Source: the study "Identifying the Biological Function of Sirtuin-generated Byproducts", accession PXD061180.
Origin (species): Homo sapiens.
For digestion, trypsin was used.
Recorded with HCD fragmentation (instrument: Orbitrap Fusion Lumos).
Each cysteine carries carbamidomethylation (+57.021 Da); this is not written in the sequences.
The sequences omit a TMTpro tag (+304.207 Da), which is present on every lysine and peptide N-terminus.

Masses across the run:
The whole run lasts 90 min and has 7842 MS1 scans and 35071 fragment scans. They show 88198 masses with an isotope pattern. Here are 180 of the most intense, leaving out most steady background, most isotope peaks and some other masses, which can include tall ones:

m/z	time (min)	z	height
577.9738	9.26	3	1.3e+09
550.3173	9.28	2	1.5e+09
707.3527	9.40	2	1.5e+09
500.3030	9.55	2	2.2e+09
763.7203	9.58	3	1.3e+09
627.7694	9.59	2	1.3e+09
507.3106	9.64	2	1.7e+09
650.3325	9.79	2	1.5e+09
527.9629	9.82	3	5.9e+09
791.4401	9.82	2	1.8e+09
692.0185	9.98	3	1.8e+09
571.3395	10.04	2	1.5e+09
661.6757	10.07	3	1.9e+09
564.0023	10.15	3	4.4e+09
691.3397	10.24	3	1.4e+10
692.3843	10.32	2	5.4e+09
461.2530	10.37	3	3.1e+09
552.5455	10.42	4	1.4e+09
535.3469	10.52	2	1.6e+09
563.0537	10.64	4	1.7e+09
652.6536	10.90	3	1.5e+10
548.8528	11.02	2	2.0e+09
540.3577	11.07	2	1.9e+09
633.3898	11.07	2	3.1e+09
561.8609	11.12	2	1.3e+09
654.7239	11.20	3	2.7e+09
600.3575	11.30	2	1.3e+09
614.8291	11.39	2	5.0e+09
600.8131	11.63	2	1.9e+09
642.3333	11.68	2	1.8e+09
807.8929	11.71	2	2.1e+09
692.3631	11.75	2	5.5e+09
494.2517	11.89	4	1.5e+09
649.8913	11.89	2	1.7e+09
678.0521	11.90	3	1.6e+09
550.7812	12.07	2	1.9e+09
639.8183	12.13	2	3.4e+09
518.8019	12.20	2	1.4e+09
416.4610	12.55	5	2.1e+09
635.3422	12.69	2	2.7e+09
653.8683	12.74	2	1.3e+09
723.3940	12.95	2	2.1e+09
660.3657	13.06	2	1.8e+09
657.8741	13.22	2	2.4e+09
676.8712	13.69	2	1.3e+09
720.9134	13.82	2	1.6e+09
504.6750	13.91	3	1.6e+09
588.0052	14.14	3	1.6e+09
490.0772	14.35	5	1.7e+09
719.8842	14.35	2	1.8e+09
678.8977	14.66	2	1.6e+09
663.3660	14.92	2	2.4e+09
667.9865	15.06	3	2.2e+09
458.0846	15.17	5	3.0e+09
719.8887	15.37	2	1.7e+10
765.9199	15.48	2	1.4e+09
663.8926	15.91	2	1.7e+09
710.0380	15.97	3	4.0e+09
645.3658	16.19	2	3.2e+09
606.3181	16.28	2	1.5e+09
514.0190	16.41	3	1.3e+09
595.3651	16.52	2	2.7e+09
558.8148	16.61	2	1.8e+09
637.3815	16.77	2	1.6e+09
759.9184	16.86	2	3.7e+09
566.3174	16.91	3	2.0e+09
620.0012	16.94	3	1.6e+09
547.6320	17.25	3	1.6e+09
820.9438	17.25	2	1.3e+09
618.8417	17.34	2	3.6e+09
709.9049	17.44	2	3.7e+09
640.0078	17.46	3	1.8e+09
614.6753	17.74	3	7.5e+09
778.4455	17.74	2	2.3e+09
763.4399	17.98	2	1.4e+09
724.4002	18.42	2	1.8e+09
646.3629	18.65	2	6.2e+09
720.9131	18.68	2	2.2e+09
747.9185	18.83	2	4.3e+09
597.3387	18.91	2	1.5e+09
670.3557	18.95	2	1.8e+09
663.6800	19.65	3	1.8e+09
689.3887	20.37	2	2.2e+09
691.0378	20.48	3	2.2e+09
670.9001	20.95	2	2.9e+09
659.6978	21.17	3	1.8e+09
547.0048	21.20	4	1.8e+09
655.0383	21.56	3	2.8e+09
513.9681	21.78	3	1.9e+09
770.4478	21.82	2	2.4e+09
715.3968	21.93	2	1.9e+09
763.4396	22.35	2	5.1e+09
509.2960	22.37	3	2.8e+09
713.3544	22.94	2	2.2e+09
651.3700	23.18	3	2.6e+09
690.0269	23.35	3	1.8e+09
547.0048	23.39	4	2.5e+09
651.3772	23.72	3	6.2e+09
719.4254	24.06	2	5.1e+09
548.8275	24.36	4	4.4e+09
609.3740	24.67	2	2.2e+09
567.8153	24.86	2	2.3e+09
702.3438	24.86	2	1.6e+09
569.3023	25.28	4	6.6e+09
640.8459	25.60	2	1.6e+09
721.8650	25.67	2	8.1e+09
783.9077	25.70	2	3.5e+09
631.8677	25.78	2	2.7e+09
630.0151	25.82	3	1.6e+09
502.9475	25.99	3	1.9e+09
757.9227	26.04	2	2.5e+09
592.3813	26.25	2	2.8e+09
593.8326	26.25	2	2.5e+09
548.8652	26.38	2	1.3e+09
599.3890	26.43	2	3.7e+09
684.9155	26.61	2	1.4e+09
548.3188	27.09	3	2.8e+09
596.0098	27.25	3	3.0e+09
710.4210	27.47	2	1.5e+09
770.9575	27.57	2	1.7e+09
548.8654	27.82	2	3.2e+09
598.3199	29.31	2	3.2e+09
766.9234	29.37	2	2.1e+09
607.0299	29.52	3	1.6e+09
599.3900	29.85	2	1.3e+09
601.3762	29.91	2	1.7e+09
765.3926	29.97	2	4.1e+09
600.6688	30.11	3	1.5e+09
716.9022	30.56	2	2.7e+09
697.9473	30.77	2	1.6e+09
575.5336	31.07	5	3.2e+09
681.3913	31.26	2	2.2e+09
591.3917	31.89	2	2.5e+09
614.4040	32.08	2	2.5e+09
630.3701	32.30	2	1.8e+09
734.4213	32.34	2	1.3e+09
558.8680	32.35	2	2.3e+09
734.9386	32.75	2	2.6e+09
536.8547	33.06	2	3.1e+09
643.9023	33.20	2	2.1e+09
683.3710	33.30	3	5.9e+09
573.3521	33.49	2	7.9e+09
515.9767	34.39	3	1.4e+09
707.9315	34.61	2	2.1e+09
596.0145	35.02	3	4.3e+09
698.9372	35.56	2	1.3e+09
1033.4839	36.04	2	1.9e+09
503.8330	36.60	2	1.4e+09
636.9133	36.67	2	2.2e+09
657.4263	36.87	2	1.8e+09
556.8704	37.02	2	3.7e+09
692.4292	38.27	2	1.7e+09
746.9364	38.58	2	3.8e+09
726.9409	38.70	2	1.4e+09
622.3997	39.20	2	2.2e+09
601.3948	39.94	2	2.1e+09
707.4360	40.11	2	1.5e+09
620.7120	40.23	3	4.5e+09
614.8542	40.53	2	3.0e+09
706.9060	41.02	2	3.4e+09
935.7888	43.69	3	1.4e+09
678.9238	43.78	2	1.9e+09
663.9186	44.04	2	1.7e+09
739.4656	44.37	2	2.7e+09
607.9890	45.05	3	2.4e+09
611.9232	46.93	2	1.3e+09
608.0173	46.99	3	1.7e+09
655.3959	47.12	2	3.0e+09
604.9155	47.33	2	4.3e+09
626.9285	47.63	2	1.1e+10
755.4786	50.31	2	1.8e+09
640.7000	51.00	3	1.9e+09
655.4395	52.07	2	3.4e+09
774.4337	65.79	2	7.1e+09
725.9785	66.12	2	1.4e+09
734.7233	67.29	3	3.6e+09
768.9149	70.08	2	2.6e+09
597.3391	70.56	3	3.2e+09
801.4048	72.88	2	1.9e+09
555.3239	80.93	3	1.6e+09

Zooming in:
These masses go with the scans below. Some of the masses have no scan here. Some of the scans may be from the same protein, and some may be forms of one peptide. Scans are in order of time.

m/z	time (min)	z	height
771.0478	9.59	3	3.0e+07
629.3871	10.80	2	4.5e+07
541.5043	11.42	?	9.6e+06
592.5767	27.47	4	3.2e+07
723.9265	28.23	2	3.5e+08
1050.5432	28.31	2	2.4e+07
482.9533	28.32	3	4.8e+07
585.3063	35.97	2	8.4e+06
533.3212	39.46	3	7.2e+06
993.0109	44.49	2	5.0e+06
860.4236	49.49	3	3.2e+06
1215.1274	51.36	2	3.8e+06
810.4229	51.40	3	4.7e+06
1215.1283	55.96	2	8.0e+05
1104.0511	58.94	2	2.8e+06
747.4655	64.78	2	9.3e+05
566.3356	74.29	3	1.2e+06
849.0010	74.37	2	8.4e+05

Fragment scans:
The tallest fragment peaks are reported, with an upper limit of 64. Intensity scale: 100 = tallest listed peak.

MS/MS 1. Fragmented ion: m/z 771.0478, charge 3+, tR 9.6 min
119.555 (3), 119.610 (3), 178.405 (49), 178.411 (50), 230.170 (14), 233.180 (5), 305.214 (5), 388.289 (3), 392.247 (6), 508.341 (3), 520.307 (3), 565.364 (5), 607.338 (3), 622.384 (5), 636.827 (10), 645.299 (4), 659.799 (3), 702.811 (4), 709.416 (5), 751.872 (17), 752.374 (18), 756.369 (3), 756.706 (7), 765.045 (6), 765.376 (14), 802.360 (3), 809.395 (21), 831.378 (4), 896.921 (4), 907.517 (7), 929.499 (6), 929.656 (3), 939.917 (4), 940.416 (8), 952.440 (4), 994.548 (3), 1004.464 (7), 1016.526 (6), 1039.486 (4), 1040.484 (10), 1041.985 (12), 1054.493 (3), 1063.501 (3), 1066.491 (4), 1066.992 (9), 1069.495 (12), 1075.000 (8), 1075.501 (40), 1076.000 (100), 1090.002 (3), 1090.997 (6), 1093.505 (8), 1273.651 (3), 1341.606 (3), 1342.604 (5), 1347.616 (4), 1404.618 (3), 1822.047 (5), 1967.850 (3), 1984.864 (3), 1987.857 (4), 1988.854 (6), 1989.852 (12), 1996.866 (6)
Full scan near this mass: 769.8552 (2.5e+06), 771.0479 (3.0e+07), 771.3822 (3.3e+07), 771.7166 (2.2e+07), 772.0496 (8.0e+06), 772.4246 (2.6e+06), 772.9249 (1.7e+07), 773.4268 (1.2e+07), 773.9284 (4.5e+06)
Assignments:
m/z 1273.65: y8+
m/z 809.40: y11++ +SEQ
m/z 392.25: b1+ +S
m/z 520.31: b3+ +GA
m/z 607.34: b4+ +S
m/z 765.05: precursor-H2O+++
m/z 765.38: precursor-NH3+++
m/z 305.21: whole tag
Potential peptides:
1. SGASSSEQNNNSYETK [90%]
Protein: 6-phosphofructo-2-kinase/fructose-2,6-bisphosphatase 2 (PFKFB2, O60825)

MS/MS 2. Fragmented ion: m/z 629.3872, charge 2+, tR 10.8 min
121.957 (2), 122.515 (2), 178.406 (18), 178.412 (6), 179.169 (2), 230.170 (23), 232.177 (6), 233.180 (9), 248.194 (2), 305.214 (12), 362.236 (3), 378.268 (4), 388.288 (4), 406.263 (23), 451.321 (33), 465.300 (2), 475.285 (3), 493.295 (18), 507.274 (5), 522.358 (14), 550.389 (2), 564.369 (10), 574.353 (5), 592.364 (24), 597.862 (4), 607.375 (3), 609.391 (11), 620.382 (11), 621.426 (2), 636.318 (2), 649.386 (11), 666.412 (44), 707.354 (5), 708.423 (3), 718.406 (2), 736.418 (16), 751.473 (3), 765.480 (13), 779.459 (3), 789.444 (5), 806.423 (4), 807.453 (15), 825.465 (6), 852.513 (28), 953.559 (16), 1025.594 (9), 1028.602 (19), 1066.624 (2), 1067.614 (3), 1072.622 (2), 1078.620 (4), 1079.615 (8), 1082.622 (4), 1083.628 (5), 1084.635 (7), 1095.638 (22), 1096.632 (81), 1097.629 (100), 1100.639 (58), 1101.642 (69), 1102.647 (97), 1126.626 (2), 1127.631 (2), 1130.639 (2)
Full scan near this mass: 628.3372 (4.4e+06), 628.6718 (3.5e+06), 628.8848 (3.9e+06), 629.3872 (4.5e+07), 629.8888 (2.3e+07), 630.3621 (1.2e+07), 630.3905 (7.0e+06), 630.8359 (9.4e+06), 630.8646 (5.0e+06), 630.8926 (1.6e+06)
Assignments:
m/z 451.32: y1+ +K
m/z 522.36: y2+ +A
m/z 609.39: y3+ +S
m/z 666.41: y4+ +G
m/z 765.48: y5+ +V
m/z 852.51: y6+ +S
m/z 406.26: b1+ +T
m/z 493.30: b2+ +S
m/z 592.36: b3+ +V
m/z 649.39: b4+ +G
m/z 736.42: b5+ +S
m/z 807.45: b6+ +A
m/z 475.29: b2-H2O+
m/z 574.35: b3-H2O+
m/z 718.41: b5-H2O+
m/z 789.44: b6-H2O+
m/z 378.27: a1+
m/z 465.30: a2+
m/z 564.37: a3+
m/z 708.42: a5+
m/z 779.46: a6+
m/z 620.38: precursor-H2O++
m/z 305.21: whole tag
Potential peptides:
1. TSVGSAK [99%]
Protein: AP-1 complex subunit mu-2 (AP1M2, Q9Y6Q5)

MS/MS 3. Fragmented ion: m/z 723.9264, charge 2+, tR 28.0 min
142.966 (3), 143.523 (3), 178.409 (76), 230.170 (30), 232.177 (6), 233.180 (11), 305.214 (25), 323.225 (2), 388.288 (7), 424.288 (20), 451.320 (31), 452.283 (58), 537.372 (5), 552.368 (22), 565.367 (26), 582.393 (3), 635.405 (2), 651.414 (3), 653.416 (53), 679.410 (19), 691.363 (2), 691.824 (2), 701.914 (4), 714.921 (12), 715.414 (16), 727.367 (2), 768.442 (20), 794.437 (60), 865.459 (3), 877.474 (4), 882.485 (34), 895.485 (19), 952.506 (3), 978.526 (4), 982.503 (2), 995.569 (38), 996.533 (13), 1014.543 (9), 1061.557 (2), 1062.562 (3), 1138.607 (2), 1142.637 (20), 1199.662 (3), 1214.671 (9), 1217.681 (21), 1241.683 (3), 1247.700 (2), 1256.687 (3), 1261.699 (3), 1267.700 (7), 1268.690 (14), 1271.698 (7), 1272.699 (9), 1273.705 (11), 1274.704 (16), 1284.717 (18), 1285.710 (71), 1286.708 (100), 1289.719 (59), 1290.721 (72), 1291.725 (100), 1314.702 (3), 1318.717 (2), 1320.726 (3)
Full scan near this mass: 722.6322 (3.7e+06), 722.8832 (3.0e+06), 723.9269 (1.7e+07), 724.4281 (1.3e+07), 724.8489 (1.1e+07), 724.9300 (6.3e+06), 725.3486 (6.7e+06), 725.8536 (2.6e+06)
Assignments:
m/z 451.32: y1+ +K
m/z 552.37: y2+ +T
m/z 653.42: y3+ +T
m/z 768.44: y4+ +D
m/z 882.49: y5+ +N
m/z 995.57: y6+ +L
m/z 452.28: b1+ +F
m/z 565.37: b2+ +L
m/z 679.41: b3+ +N
m/z 794.44: b4+ +D
m/z 895.49: b5+ +T
m/z 996.53: b6+ +T
m/z 635.41: y3-H2O+
m/z 865.46: y5-NH3+
m/z 877.47: b5-H2O+
m/z 978.53: b6-H2O+
m/z 424.29: a1+
m/z 537.37: a2+
m/z 651.41: a3+
m/z 714.92: precursor-H2O++
m/z 715.41: precursor-NH3++
m/z 305.21: whole tag
Potential peptides:
1. FLNDTTK [99%]
Protein: BRCA2 and CDKN1A-interacting protein (BCCIP, Q9P287)

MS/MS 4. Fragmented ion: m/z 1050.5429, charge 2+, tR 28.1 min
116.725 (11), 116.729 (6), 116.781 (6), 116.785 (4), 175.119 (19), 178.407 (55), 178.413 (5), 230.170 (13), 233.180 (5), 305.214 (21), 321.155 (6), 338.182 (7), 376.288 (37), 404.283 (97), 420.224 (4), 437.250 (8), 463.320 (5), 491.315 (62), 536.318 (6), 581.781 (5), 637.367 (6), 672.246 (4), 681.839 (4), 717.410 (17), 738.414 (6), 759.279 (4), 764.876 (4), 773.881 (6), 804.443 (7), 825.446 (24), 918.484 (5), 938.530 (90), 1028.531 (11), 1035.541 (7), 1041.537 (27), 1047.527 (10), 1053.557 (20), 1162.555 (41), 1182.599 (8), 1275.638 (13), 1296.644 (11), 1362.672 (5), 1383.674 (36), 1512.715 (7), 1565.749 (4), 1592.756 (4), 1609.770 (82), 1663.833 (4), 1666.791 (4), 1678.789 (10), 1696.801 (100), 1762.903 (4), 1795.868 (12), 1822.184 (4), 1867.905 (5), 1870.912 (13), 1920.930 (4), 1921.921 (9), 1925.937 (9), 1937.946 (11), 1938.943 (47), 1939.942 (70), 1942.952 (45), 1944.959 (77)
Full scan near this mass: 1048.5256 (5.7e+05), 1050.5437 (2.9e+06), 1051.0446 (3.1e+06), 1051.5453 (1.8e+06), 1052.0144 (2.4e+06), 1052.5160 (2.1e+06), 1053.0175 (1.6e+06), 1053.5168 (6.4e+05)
Assignments:
m/z 175.12: y1+ +R
m/z 338.18: y2+ +Y
m/z 437.25: y3+ +V
m/z 536.32: y4+ +V
m/z 637.37: y5+ +T
m/z 738.41: y6+ +T
m/z 825.45: y7+ +S
m/z 938.53: y8+ +I
m/z 1053.56: y9+ +D
m/z 1182.60: y10+ +E
m/z 1296.64: y11+ +N
m/z 1383.67: y12+ +S
m/z 1512.72: y13+ +E
m/z 1609.77: y14+ +P
m/z 1696.80: y15+ +S
m/z 404.28: b1+ +V
m/z 491.32: b2+ +S
m/z 717.41: b4+ +PE
m/z 804.44: b5+ +S
m/z 918.48: b6+ +N
m/z 1047.53: b7+ +E
m/z 1162.56: b8+ +D
m/z 1275.64: b9+ +I
m/z 1362.67: b10+ +S
m/z 1663.83: b13+ +TTV
m/z 1762.90: b14+ +V
m/z 321.16: y2-NH3+
m/z 420.22: y3-NH3+
m/z 1035.54: y9-H2O+
m/z 1592.76: y14-NH3+
m/z 1678.79: y15-H2O+
m/z 376.29: a1+
m/z 463.32: a2+
m/z 1041.54: precursor-H2O++
m/z 672.25: internal PESNED
m/z 305.21: whole tag
Potential peptides:
1. VSPESNEDISTTVVYR [99%]
Protein: Isoform 3 of Glutaminase kidney isoform, mitochondrial (GLS, O94925-3)

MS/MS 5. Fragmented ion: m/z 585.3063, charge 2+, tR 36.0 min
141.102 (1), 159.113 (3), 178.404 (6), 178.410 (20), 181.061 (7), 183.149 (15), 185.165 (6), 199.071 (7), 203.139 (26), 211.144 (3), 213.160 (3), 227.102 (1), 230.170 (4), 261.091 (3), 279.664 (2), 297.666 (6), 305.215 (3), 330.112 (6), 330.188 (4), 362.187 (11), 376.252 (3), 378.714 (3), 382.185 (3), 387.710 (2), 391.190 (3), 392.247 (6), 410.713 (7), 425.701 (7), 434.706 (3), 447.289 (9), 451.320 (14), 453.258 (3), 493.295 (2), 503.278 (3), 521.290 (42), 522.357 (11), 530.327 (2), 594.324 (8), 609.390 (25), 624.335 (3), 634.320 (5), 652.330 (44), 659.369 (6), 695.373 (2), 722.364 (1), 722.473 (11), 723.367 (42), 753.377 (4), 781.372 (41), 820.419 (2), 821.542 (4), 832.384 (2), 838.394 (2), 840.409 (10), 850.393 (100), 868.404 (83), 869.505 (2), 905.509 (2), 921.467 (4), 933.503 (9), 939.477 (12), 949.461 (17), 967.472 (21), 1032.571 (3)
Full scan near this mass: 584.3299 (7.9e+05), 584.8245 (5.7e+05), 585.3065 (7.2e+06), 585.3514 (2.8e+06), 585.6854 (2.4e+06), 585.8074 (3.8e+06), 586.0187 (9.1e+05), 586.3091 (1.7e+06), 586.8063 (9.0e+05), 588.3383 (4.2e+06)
Assignments:
m/z 203.14: y2+ +LA
m/z 392.25: b1+ +S
m/z 521.29: b2+ +E
m/z 652.33: b3+ +M
m/z 781.37: b4+ +E
m/z 868.40: b5+ +S
m/z 967.47: b6+ +V
m/z 503.28: b2-H2O+
m/z 634.32: b3-H2O+
m/z 850.39: b5-H2O+
m/z 949.46: b6-H2O+
m/z 493.30: a2+
m/z 624.34: a3+
m/z 753.38: a4+
m/z 840.41: a5+
m/z 939.48: a6+
m/z 185.17: internal VL-CO
m/z 213.16: internal VL
m/z 261.09: internal EM
m/z 305.22: whole tag
Potential peptides:
1. SEMESVLA [99%]
Protein: Glycine--tRNA ligase (GARS1, P41250)

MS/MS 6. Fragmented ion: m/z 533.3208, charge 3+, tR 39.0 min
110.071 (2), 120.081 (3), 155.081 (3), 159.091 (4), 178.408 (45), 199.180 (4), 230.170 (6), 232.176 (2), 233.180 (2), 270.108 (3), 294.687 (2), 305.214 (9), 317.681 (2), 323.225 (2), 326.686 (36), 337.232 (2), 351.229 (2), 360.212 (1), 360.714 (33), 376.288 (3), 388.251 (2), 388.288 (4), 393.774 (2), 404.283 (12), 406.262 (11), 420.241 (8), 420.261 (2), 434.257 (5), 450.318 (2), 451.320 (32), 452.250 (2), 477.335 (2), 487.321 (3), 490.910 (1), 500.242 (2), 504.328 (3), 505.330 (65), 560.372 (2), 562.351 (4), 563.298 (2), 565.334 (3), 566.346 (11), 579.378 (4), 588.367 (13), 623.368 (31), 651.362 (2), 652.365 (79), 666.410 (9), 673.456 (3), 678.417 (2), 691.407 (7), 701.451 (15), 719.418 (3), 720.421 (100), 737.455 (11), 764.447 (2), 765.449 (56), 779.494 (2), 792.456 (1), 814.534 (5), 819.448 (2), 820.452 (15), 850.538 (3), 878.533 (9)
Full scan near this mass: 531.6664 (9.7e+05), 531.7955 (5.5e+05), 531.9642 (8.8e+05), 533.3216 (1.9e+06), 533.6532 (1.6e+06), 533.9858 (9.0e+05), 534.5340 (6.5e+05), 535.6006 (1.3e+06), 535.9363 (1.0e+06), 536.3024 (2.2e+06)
Assignments:
m/z 451.32: y1+ +K
m/z 566.35: y2+ +D
m/z 623.37: y3+ +G
m/z 720.42: y4+ +P
m/z 360.71: y4++
m/z 406.26: b1+ +T
m/z 505.33: b2+ +V
m/z 652.37: b3+ +M[Oxidation]
m/z 765.45: b4+ +L
m/z 878.53: b5+ +I
m/z 487.32: b2-H2O+
m/z 588.37: b3-CH4SO+
m/z 701.45: b4-CH4SO+
m/z 814.53: b5-CH4SO+
m/z 477.34: a2+
m/z 737.46: a4+
m/z 850.54: a5+
m/z 155.08: internal PG
m/z 270.11: internal PGD
m/z 305.21: whole tag
Potential peptides:
1. TVM[Oxidation]LIPGDK [99%]
Protein: BRCA2 and CDKN1A-interacting protein (BCCIP, Q9P287)

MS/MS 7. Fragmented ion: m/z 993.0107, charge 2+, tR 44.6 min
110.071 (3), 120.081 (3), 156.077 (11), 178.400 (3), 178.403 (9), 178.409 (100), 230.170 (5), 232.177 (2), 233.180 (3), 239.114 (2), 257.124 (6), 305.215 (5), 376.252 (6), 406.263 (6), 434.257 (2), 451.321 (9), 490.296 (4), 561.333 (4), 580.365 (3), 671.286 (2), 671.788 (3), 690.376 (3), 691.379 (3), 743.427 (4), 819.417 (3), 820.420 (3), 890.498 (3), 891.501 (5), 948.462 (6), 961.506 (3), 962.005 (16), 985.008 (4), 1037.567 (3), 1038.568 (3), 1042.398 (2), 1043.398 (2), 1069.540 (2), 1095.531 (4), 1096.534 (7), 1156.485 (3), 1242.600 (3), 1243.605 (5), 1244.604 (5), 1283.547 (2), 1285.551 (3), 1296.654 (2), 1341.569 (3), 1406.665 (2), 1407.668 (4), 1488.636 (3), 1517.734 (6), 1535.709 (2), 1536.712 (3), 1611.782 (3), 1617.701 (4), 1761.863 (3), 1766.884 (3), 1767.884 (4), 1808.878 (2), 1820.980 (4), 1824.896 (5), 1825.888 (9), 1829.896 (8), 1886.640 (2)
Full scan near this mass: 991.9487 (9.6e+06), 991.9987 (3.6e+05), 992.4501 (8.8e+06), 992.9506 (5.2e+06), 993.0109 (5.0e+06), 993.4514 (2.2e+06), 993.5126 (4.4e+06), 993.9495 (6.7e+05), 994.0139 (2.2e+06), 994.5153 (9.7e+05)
Assignments:
m/z 451.32: y1+ +K
m/z 580.37: y2+ +E
m/z 743.43: y3+ +Y
m/z 890.50: y4+ +F
m/z 1037.57: y5+ +F
m/z 376.25: b1+ +A
m/z 490.30: b2+ +N
m/z 561.33: b3+ +A
m/z 690.38: b4+ +E
m/z 819.42: b5+ +E
m/z 948.46: b6+ +E
m/z 1095.53: b7+ +F
m/z 1242.60: b8+ +F
m/z 1407.67: y8-NH3+
m/z 120.08: Imm-F
m/z 305.22: whole tag
m/z 820.42: b5+ 13C
m/z 1038.57: y5+ 13C
Potential peptides:
1. ANAEEEFFYEK [99%]
Protein: BRCA2 and CDKN1A-interacting protein (BCCIP, Q9P287)

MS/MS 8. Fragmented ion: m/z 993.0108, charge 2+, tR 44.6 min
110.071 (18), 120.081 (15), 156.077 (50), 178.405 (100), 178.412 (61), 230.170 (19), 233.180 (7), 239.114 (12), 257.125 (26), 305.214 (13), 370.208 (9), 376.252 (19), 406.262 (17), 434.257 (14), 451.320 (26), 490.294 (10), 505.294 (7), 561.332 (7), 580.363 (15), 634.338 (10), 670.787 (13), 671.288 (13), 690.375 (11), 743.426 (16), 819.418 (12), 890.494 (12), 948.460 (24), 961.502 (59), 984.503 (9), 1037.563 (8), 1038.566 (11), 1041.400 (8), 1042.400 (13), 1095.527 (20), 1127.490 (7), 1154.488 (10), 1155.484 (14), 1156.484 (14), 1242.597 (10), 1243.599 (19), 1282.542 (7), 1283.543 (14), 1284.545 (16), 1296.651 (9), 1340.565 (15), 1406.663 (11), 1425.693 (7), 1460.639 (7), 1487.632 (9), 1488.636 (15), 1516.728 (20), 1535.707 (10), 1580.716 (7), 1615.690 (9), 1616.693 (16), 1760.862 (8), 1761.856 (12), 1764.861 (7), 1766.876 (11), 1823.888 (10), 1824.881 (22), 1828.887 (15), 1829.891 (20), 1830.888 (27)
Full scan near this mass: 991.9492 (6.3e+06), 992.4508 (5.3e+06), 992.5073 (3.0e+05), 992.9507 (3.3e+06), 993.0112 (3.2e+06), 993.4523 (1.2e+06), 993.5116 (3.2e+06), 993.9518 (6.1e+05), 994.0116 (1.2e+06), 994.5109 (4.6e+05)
The same precursor as scan 7 and at about the same time. Recurring here: scan 7's b6+, b7+, b8+, y1+, y2+, y3+, y4+ and y5+.
Assignments:
m/z 451.32: y1+ +K
m/z 580.36: y2+ +E
m/z 743.43: y3+ +Y
m/z 890.49: y4+ +F
m/z 1037.56: y5+ +F
m/z 376.25: b1+ +A
m/z 490.29: b2+ +N
m/z 561.33: b3+ +A
m/z 690.38: b4+ +E
m/z 819.42: b5+ +E
m/z 948.46: b6+ +E
m/z 1095.53: b7+ +F
m/z 1242.60: b8+ +F
m/z 984.50: precursor-NH3++
m/z 120.08: Imm-F
m/z 305.21: whole tag
Potential peptides:
1. ANAEEEFFYEK [99%]
Protein: BRCA2 and CDKN1A-interacting protein (BCCIP, Q9P287)

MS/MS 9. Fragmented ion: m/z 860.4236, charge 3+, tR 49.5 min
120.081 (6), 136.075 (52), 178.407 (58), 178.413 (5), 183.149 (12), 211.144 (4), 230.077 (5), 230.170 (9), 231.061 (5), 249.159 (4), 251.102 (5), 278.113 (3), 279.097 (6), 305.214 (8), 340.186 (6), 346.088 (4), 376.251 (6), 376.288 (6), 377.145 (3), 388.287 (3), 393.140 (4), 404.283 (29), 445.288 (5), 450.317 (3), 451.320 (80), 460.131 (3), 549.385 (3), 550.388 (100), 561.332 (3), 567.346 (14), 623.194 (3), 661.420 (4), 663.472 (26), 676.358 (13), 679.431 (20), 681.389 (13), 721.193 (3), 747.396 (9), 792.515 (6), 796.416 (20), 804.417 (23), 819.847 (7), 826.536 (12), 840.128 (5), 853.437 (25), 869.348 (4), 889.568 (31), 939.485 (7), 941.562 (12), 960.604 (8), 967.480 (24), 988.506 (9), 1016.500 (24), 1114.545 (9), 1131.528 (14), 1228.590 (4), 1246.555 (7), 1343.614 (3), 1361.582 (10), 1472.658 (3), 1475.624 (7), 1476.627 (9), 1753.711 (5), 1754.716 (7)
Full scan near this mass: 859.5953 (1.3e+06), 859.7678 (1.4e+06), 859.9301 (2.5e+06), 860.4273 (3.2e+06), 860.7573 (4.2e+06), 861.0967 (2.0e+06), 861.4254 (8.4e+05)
Assignments:
m/z 451.32: y1+ +K
m/z 550.39: y2+ +V
m/z 663.47: y3+ +I
m/z 826.54: y4+ +Y
m/z 941.56: y5+ +D
m/z 404.28: b1+ +V
m/z 567.35: b2+ +Y
m/z 681.39: b3+ +N
m/z 796.42: b4+ +D
m/z 853.44: b5+ +G
m/z 1016.50: b6+ +Y
m/z 1131.53: b7+ +D
m/z 1246.56: b8+ +D
m/z 1361.58: b9+ +D
m/z 1475.62: b10+ +N
m/z 1753.71: b12+ +YD
m/z 376.29: a1+
m/z 988.51: a6+
m/z 230.08: internal ND
m/z 231.06: internal DD
m/z 251.10: internal YD-CO
m/z 278.11: internal YN
m/z 279.10: internal YD
m/z 346.09: internal DDD
m/z 393.14: internal YND
m/z 460.13: internal DDDN
m/z 136.08: Imm-Y
m/z 305.21: whole tag
m/z 1476.63: b10+ 13C
m/z 1754.72: b12+ 13C
Potential peptides:
1. VYNDGYDDDNYDYIVK [99%]
Protein: Dual specificity tyrosine-phosphorylation-regulated kinase 1A (DYRK1A, Q13627)

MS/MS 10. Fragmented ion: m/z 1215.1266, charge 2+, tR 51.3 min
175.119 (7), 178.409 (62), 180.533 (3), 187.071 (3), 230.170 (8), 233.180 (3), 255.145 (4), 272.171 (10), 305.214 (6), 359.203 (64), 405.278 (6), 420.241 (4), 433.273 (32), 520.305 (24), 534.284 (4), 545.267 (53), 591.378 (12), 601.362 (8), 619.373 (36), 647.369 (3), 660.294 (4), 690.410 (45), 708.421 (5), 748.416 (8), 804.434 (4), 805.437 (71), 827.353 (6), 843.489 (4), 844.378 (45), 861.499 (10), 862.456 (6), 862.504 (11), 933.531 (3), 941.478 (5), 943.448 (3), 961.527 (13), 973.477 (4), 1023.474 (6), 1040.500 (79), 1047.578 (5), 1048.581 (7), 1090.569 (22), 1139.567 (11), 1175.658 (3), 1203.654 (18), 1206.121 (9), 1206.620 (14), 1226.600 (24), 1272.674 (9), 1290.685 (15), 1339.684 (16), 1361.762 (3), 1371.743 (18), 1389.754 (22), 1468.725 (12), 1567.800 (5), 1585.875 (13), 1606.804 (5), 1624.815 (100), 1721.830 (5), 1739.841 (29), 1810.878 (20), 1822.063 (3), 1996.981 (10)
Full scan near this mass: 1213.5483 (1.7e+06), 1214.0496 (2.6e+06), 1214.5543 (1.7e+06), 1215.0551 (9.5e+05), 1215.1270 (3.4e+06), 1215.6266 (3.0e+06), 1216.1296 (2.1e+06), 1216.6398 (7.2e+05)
Assignments:
m/z 175.12: y1+ +R
m/z 272.17: y2+ +P
m/z 359.20: y3+ +S
m/z 545.27: y5+ +AD
m/z 660.29: y6+ +D
m/z 844.38: y8+ +PS
m/z 943.45: y9+ +V
m/z 1040.50: y10+ +P
m/z 1139.57: y11+ +V
m/z 1226.60: y12+ +S
m/z 1339.68: y13+ +I
m/z 1468.73: y14+ +E
m/z 1567.80: y15+ +V
m/z 1624.82: y16+ +G
m/z 1739.84: y17+ +N[Deamidated]
m/z 1810.88: y18+ +A
m/z 1996.98: y20+ +SV
m/z 433.27: b1+ +Q
m/z 520.31: b2+ +S
m/z 619.37: b3+ +V
m/z 690.41: b4+ +A
m/z 805.44: b5+ +N[Deamidated]
m/z 862.46: b6+ +G
m/z 961.53: b7+ +V
m/z 1090.57: b8+ +E
m/z 1203.65: b9+ +I
m/z 1290.69: b10+ +S
m/z 1389.75: b11+ +V
m/z 1585.88: b13+ +PV
m/z 255.15: y2-NH3+
m/z 827.35: y8-NH3+
m/z 1023.47: y10-NH3+
m/z 1606.80: y16-H2O+
m/z 1721.83: y17-H2O+
m/z 601.36: b3-H2O+
m/z 1272.67: b10-H2O+
m/z 1371.74: b11-H2O+
m/z 405.28: a1+
m/z 591.38: a3+
m/z 933.53: a7+
m/z 1175.66: a9+
m/z 1361.76: a11+
m/z 1206.12: precursor-H2O++
m/z 1206.62: precursor-NH3++
m/z 187.07: internal AN[Deamidated]
m/z 305.21: whole tag
Potential peptides:
1. QSVAN[Deamidated]GVEISVPVPSDADSPR [99%]
Protein: AP-1 complex subunit mu-2 (AP1M2, Q9Y6Q5)

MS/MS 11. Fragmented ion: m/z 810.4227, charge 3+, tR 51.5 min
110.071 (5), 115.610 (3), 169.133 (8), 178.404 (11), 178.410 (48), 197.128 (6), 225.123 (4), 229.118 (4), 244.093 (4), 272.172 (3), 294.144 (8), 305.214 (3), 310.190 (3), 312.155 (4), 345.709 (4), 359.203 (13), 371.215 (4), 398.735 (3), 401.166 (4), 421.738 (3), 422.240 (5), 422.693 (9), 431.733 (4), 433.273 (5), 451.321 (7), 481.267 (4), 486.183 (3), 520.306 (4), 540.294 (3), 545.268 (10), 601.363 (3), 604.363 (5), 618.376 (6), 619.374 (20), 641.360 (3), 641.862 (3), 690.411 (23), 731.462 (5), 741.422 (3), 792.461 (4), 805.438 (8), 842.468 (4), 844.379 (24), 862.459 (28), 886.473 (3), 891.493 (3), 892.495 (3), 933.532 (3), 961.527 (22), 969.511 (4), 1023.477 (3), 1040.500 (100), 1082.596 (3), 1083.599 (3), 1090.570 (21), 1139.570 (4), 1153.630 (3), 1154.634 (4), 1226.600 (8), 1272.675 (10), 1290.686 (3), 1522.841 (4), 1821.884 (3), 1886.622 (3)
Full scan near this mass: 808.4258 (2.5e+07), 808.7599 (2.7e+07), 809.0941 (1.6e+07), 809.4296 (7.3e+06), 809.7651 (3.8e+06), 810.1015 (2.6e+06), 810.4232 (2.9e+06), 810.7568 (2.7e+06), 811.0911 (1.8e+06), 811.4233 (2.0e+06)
The same neutral mass as scan 10, at another charge and at about the same time. Shared peaks include that scan's b10+, y2+, y3+, y5+, y8+, y10+, y11+ and y12+.
Assignments:
m/z 272.17: y2+ +PR
m/z 359.20: y3+ +S
m/z 545.27: y5+ +AD
m/z 844.38: y8+ +PSD
m/z 422.69: y8++
m/z 1040.50: y10+ +PV
m/z 1139.57: y11+ +V
m/z 1226.60: y12+ +S
m/z 433.27: b1+ +Q
m/z 520.31: b2+ +S
m/z 619.37: b3+ +V
m/z 690.41: b4+ +A
m/z 805.44: b5+ +N[Deamidated]
m/z 862.46: b6+ +G
m/z 961.53: b7+ +V
m/z 1090.57: b8+ +E
m/z 1290.69: b10+ +IS
m/z 1023.48: y10-NH3+
m/z 601.36: b3-H2O+
m/z 1272.68: b10-H2O+
m/z 933.53: a7+
m/z 169.13: internal VP-CO
m/z 197.13: internal VP
m/z 229.12: internal VE
m/z 244.09: internal AN[Deamidated]G
m/z 401.17: internal N[Deamidated]GVE
m/z 486.18: internal PSDAD
m/z 305.21: whole tag
Potential peptides:
1. QSVAN[Deamidated]GVEISVPVPSDADSPR [99%]
Protein: AP-1 complex subunit mu-2 (AP1M2, Q9Y6Q5)

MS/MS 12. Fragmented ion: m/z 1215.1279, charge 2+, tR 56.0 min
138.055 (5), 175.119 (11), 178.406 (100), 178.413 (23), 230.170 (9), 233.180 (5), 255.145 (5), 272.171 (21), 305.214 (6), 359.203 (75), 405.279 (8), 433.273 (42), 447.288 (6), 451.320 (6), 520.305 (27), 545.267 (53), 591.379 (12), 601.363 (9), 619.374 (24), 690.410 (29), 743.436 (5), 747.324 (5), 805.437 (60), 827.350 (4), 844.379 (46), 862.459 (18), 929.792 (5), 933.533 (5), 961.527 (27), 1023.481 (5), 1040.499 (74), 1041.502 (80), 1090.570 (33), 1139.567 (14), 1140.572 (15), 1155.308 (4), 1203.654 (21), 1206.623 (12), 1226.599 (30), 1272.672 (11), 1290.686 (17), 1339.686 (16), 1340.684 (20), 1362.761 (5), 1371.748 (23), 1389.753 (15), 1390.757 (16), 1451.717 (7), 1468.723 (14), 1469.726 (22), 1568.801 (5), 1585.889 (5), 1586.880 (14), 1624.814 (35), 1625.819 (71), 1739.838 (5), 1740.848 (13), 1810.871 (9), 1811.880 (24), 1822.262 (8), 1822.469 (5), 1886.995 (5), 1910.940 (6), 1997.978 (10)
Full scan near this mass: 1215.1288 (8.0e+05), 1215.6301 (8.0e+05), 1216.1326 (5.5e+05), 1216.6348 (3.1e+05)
Same precursor as scan 10, but 5 min later. Shared peaks include scan 10's y10+, y11+, y12+, y13+, y14+, y16+, y17+ and y18+.
Assignments:
m/z 175.12: y1+ +R
m/z 272.17: y2+ +P
m/z 359.20: y3+ +S
m/z 545.27: y5+ +AD
m/z 747.32: y7+ +SD
m/z 844.38: y8+ +P
m/z 1040.50: y10+ +PV
m/z 1139.57: y11+ +V
m/z 1226.60: y12+ +S
m/z 1339.69: y13+ +I
m/z 1468.72: y14+ +E
m/z 1624.81: y16+ +GV
m/z 1739.84: y17+ +N[Deamidated]
m/z 1810.87: y18+ +A
m/z 433.27: b1+ +Q
m/z 520.31: b2+ +S
m/z 619.37: b3+ +V
m/z 690.41: b4+ +A
m/z 805.44: b5+ +N[Deamidated]
m/z 862.46: b6+ +G
m/z 961.53: b7+ +V
m/z 1090.57: b8+ +E
m/z 1203.65: b9+ +I
m/z 1290.69: b10+ +S
m/z 1389.75: b11+ +V
m/z 255.15: y2-NH3+
m/z 827.35: y8-NH3+
m/z 1023.48: y10-NH3+
m/z 601.36: b3-H2O+
m/z 1272.67: b10-H2O+
m/z 1371.75: b11-H2O+
m/z 405.28: a1+
m/z 591.38: a3+
m/z 933.53: a7+
m/z 1206.62: precursor-NH3++
m/z 305.21: whole tag
m/z 1041.50: y10+ 13C
m/z 1140.57: y11+ 13C
m/z 1340.68: y13+ 13C
m/z 1390.76: b11+ 13C
m/z 1469.73: y14+ 13C
Potential peptides:
1. QSVAN[Deamidated]GVEISVPVPSDADSPR [99%]
Protein: AP-1 complex subunit mu-2 (AP1M2, Q9Y6Q5)

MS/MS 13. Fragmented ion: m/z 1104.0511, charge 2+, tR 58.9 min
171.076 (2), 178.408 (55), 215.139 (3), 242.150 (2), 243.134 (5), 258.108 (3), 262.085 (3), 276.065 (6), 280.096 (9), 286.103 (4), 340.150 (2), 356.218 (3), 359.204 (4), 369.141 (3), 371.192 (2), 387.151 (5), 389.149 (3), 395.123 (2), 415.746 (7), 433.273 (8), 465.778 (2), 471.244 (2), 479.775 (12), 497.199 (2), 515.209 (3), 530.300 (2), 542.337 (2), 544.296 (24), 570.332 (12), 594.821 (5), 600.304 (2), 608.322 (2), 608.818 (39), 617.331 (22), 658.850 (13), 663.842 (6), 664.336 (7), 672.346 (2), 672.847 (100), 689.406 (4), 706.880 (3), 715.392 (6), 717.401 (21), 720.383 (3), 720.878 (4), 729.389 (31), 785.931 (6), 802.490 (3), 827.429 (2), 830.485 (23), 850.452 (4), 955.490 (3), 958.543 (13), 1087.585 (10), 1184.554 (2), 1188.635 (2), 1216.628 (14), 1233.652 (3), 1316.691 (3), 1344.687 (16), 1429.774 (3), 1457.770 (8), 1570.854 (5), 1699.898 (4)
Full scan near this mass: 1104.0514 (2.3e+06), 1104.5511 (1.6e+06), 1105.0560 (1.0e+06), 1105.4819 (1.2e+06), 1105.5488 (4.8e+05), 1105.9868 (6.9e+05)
Assignments:
m/z 280.10: y2+ +CT
m/z 395.12: y3+ +D
m/z 433.27: b1+ +Q
m/z 570.33: b2+ +H
m/z 717.40: b3+ +F
m/z 830.49: b4+ +I
m/z 958.54: b5+ +Q
m/z 1087.59: b6+ +E
m/z 1216.63: b7+ +E
m/z 608.82: b7++
m/z 1344.69: b8+ +Q
m/z 672.85: b8++
m/z 1457.77: b9+ +I
m/z 729.39: b9++
m/z 1570.85: b10+ +L
m/z 785.93: b10++
m/z 1699.90: b11+ +E
m/z 850.45: b11++
m/z 262.09: y2-H2O+
m/z 600.30: b7-NH3++
m/z 663.84: b8-H2O++
m/z 664.34: b8-NH3++
m/z 720.38: b9-H2O++
m/z 720.88: b9-NH3++
m/z 542.34: a2+
m/z 689.41: a3+
m/z 802.49: a4+
m/z 1188.64: a7+
m/z 1316.69: a8+
m/z 1429.77: a9+
m/z 215.14: internal LE-CO
m/z 242.15: internal IQ
m/z 243.13: internal LE
m/z 258.11: internal QE
m/z 276.07: internal DC
m/z 356.22: internal ILE
m/z 369.14: internal QEE-H2O
m/z 371.19: internal IQE
m/z 387.15: internal QEE
m/z 389.15: internal IDC
m/z 471.24: internal LEID
m/z 515.21: internal QEEQ
Potential peptides:
1. QHFIQEEQILEIDCT [99%]
Protein: Glycine--tRNA ligase (GARS1, P41250)

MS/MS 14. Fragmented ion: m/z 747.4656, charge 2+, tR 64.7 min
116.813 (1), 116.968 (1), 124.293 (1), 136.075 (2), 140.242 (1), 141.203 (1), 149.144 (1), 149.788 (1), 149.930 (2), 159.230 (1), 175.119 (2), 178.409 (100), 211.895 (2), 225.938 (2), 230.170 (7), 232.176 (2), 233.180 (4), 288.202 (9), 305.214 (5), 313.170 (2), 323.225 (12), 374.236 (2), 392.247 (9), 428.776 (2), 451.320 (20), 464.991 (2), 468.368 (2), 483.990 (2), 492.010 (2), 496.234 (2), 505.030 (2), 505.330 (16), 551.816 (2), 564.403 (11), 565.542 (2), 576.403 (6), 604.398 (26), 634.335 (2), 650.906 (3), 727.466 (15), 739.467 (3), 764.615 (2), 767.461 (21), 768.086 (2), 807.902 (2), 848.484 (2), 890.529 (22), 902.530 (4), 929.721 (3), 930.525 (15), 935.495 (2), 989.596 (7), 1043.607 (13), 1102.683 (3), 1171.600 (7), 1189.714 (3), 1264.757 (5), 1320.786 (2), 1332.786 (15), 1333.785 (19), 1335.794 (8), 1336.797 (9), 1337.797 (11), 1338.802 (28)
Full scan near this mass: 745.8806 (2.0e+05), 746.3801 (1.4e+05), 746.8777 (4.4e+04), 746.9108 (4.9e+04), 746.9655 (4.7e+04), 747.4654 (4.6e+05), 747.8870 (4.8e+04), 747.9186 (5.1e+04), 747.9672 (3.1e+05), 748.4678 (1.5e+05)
Assignments:
m/z 451.32: y1+ +K
m/z 564.40: y2+ +L
m/z 727.47: y3+ +Y
m/z 890.53: y4+ +Y
m/z 989.60: y5+ +V
m/z 1102.68: y6+ +L
m/z 392.25: b1+ +S
m/z 505.33: b2+ +L
m/z 604.40: b3+ +V
m/z 767.46: b4+ +Y
m/z 930.53: b5+ +Y
m/z 1043.61: b6+ +L
m/z 576.40: a3+
m/z 739.47: a4+
m/z 902.53: a5+
m/z 136.08: Imm-Y
m/z 305.21: whole tag
Potential peptides:
1. SLVYYLK [99%]
Protein: DDB1- and CUL4-associated factor 12 (DCAF12, Q5T6F0)

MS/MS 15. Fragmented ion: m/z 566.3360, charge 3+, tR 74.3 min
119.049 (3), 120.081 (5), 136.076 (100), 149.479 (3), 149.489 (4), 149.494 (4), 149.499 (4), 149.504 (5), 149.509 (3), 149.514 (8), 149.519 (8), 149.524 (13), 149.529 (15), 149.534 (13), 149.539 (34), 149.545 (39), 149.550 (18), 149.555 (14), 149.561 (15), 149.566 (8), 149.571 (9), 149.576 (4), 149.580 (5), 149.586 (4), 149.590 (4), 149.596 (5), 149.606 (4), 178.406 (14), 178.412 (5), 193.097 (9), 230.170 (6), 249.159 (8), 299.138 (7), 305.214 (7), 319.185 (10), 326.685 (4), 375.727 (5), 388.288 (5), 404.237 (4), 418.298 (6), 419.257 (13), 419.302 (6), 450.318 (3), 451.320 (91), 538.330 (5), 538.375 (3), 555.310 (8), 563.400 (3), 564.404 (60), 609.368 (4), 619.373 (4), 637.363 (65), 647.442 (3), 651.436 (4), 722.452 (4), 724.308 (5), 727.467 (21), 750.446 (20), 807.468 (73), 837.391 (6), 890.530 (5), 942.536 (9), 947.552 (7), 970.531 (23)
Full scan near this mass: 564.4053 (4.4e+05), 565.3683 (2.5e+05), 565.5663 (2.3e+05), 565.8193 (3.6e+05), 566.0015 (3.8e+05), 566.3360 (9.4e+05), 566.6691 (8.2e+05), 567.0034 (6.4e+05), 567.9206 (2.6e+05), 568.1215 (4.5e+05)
Assignments:
m/z 451.32: y1+ +K
m/z 564.40: y2+ +L
m/z 727.47: y3+ +Y
m/z 890.53: y4+ +Y
m/z 947.55: y5+ +G
m/z 419.26: b1+ +N
m/z 637.36: b3+ +FA
m/z 750.45: b4+ +I
m/z 807.47: b5+ +G
m/z 970.53: b6+ +Y
m/z 538.33: a2+
m/z 609.37: a3+
m/z 722.45: a4+
m/z 942.54: a6+
m/z 120.08: Imm-F
m/z 136.08: Imm-Y
m/z 305.21: whole tag
Potential peptides:
1. NFAIGYYLK [99%]
Protein: Isoform 3 of Glutaminase kidney isoform, mitochondrial (GLS, O94925-3) (or a close relative)

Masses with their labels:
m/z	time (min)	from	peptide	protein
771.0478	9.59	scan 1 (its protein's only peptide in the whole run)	SGASSSEQNNNSYETK	PFKFB2 (rests on one peptide)
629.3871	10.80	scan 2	TSVGSAK	AP1M2
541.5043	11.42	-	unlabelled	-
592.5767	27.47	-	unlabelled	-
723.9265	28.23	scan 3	FLNDTTK	BCCIP
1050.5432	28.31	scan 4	VSPESNEDISTTVVYR	GLS
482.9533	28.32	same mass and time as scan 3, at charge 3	FLNDTTK	BCCIP
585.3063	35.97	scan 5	SEMESVLA	GARS1
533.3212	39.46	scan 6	TVM[Oxidation]LIPGDK	BCCIP
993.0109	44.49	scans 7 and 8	ANAEEEFFYEK	BCCIP
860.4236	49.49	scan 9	VYNDGYDDDNYDYIVK	DYRK1A
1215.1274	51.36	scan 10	QSVAN[Deamidated]GVEISVPVPSDADSPR	AP1M2
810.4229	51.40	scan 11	QSVAN[Deamidated]GVEISVPVPSDADSPR	AP1M2
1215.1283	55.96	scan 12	QSVAN[Deamidated]GVEISVPVPSDADSPR	AP1M2
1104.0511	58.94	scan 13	QHFIQEEQILEIDCT	GARS1
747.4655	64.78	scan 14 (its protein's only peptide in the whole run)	SLVYYLK	DCAF12 (rests on one peptide)
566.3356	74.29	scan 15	NFAIGYYLK	GLS (or a close relative)
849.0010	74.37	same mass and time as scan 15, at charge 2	NFAIGYYLK	GLS (or a close relative)

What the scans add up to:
- Scans 2, 10, 11 and 12: 2 peptides of AP-1 complex subunit mu-2 (AP1M2, Q9Y6Q5). These scans cover residues 304-324 and 327-333 of its 423 residues.
- Scans 3, 6, 7 and 8: 3 peptides of BRCA2 and CDKN1A-interacting protein (BCCIP, Q9P287). These scans cover residues 168-174, 249-259 and 292-300 of its 314 residues.
- Scans 4 and 15: 2 peptides of Isoform 3 of Glutaminase kidney isoform, mitochondrial (GLS, O94925-3). These scans cover residues 388-396 and 575-590 of its 598 residues. 1 of the peptides could also come from a close relative.
- Scans 5 and 13: 2 peptides of Glycine--tRNA ligase (GARS1, P41250). These scans cover residues 167-181 and 237-244 of its 739 residues.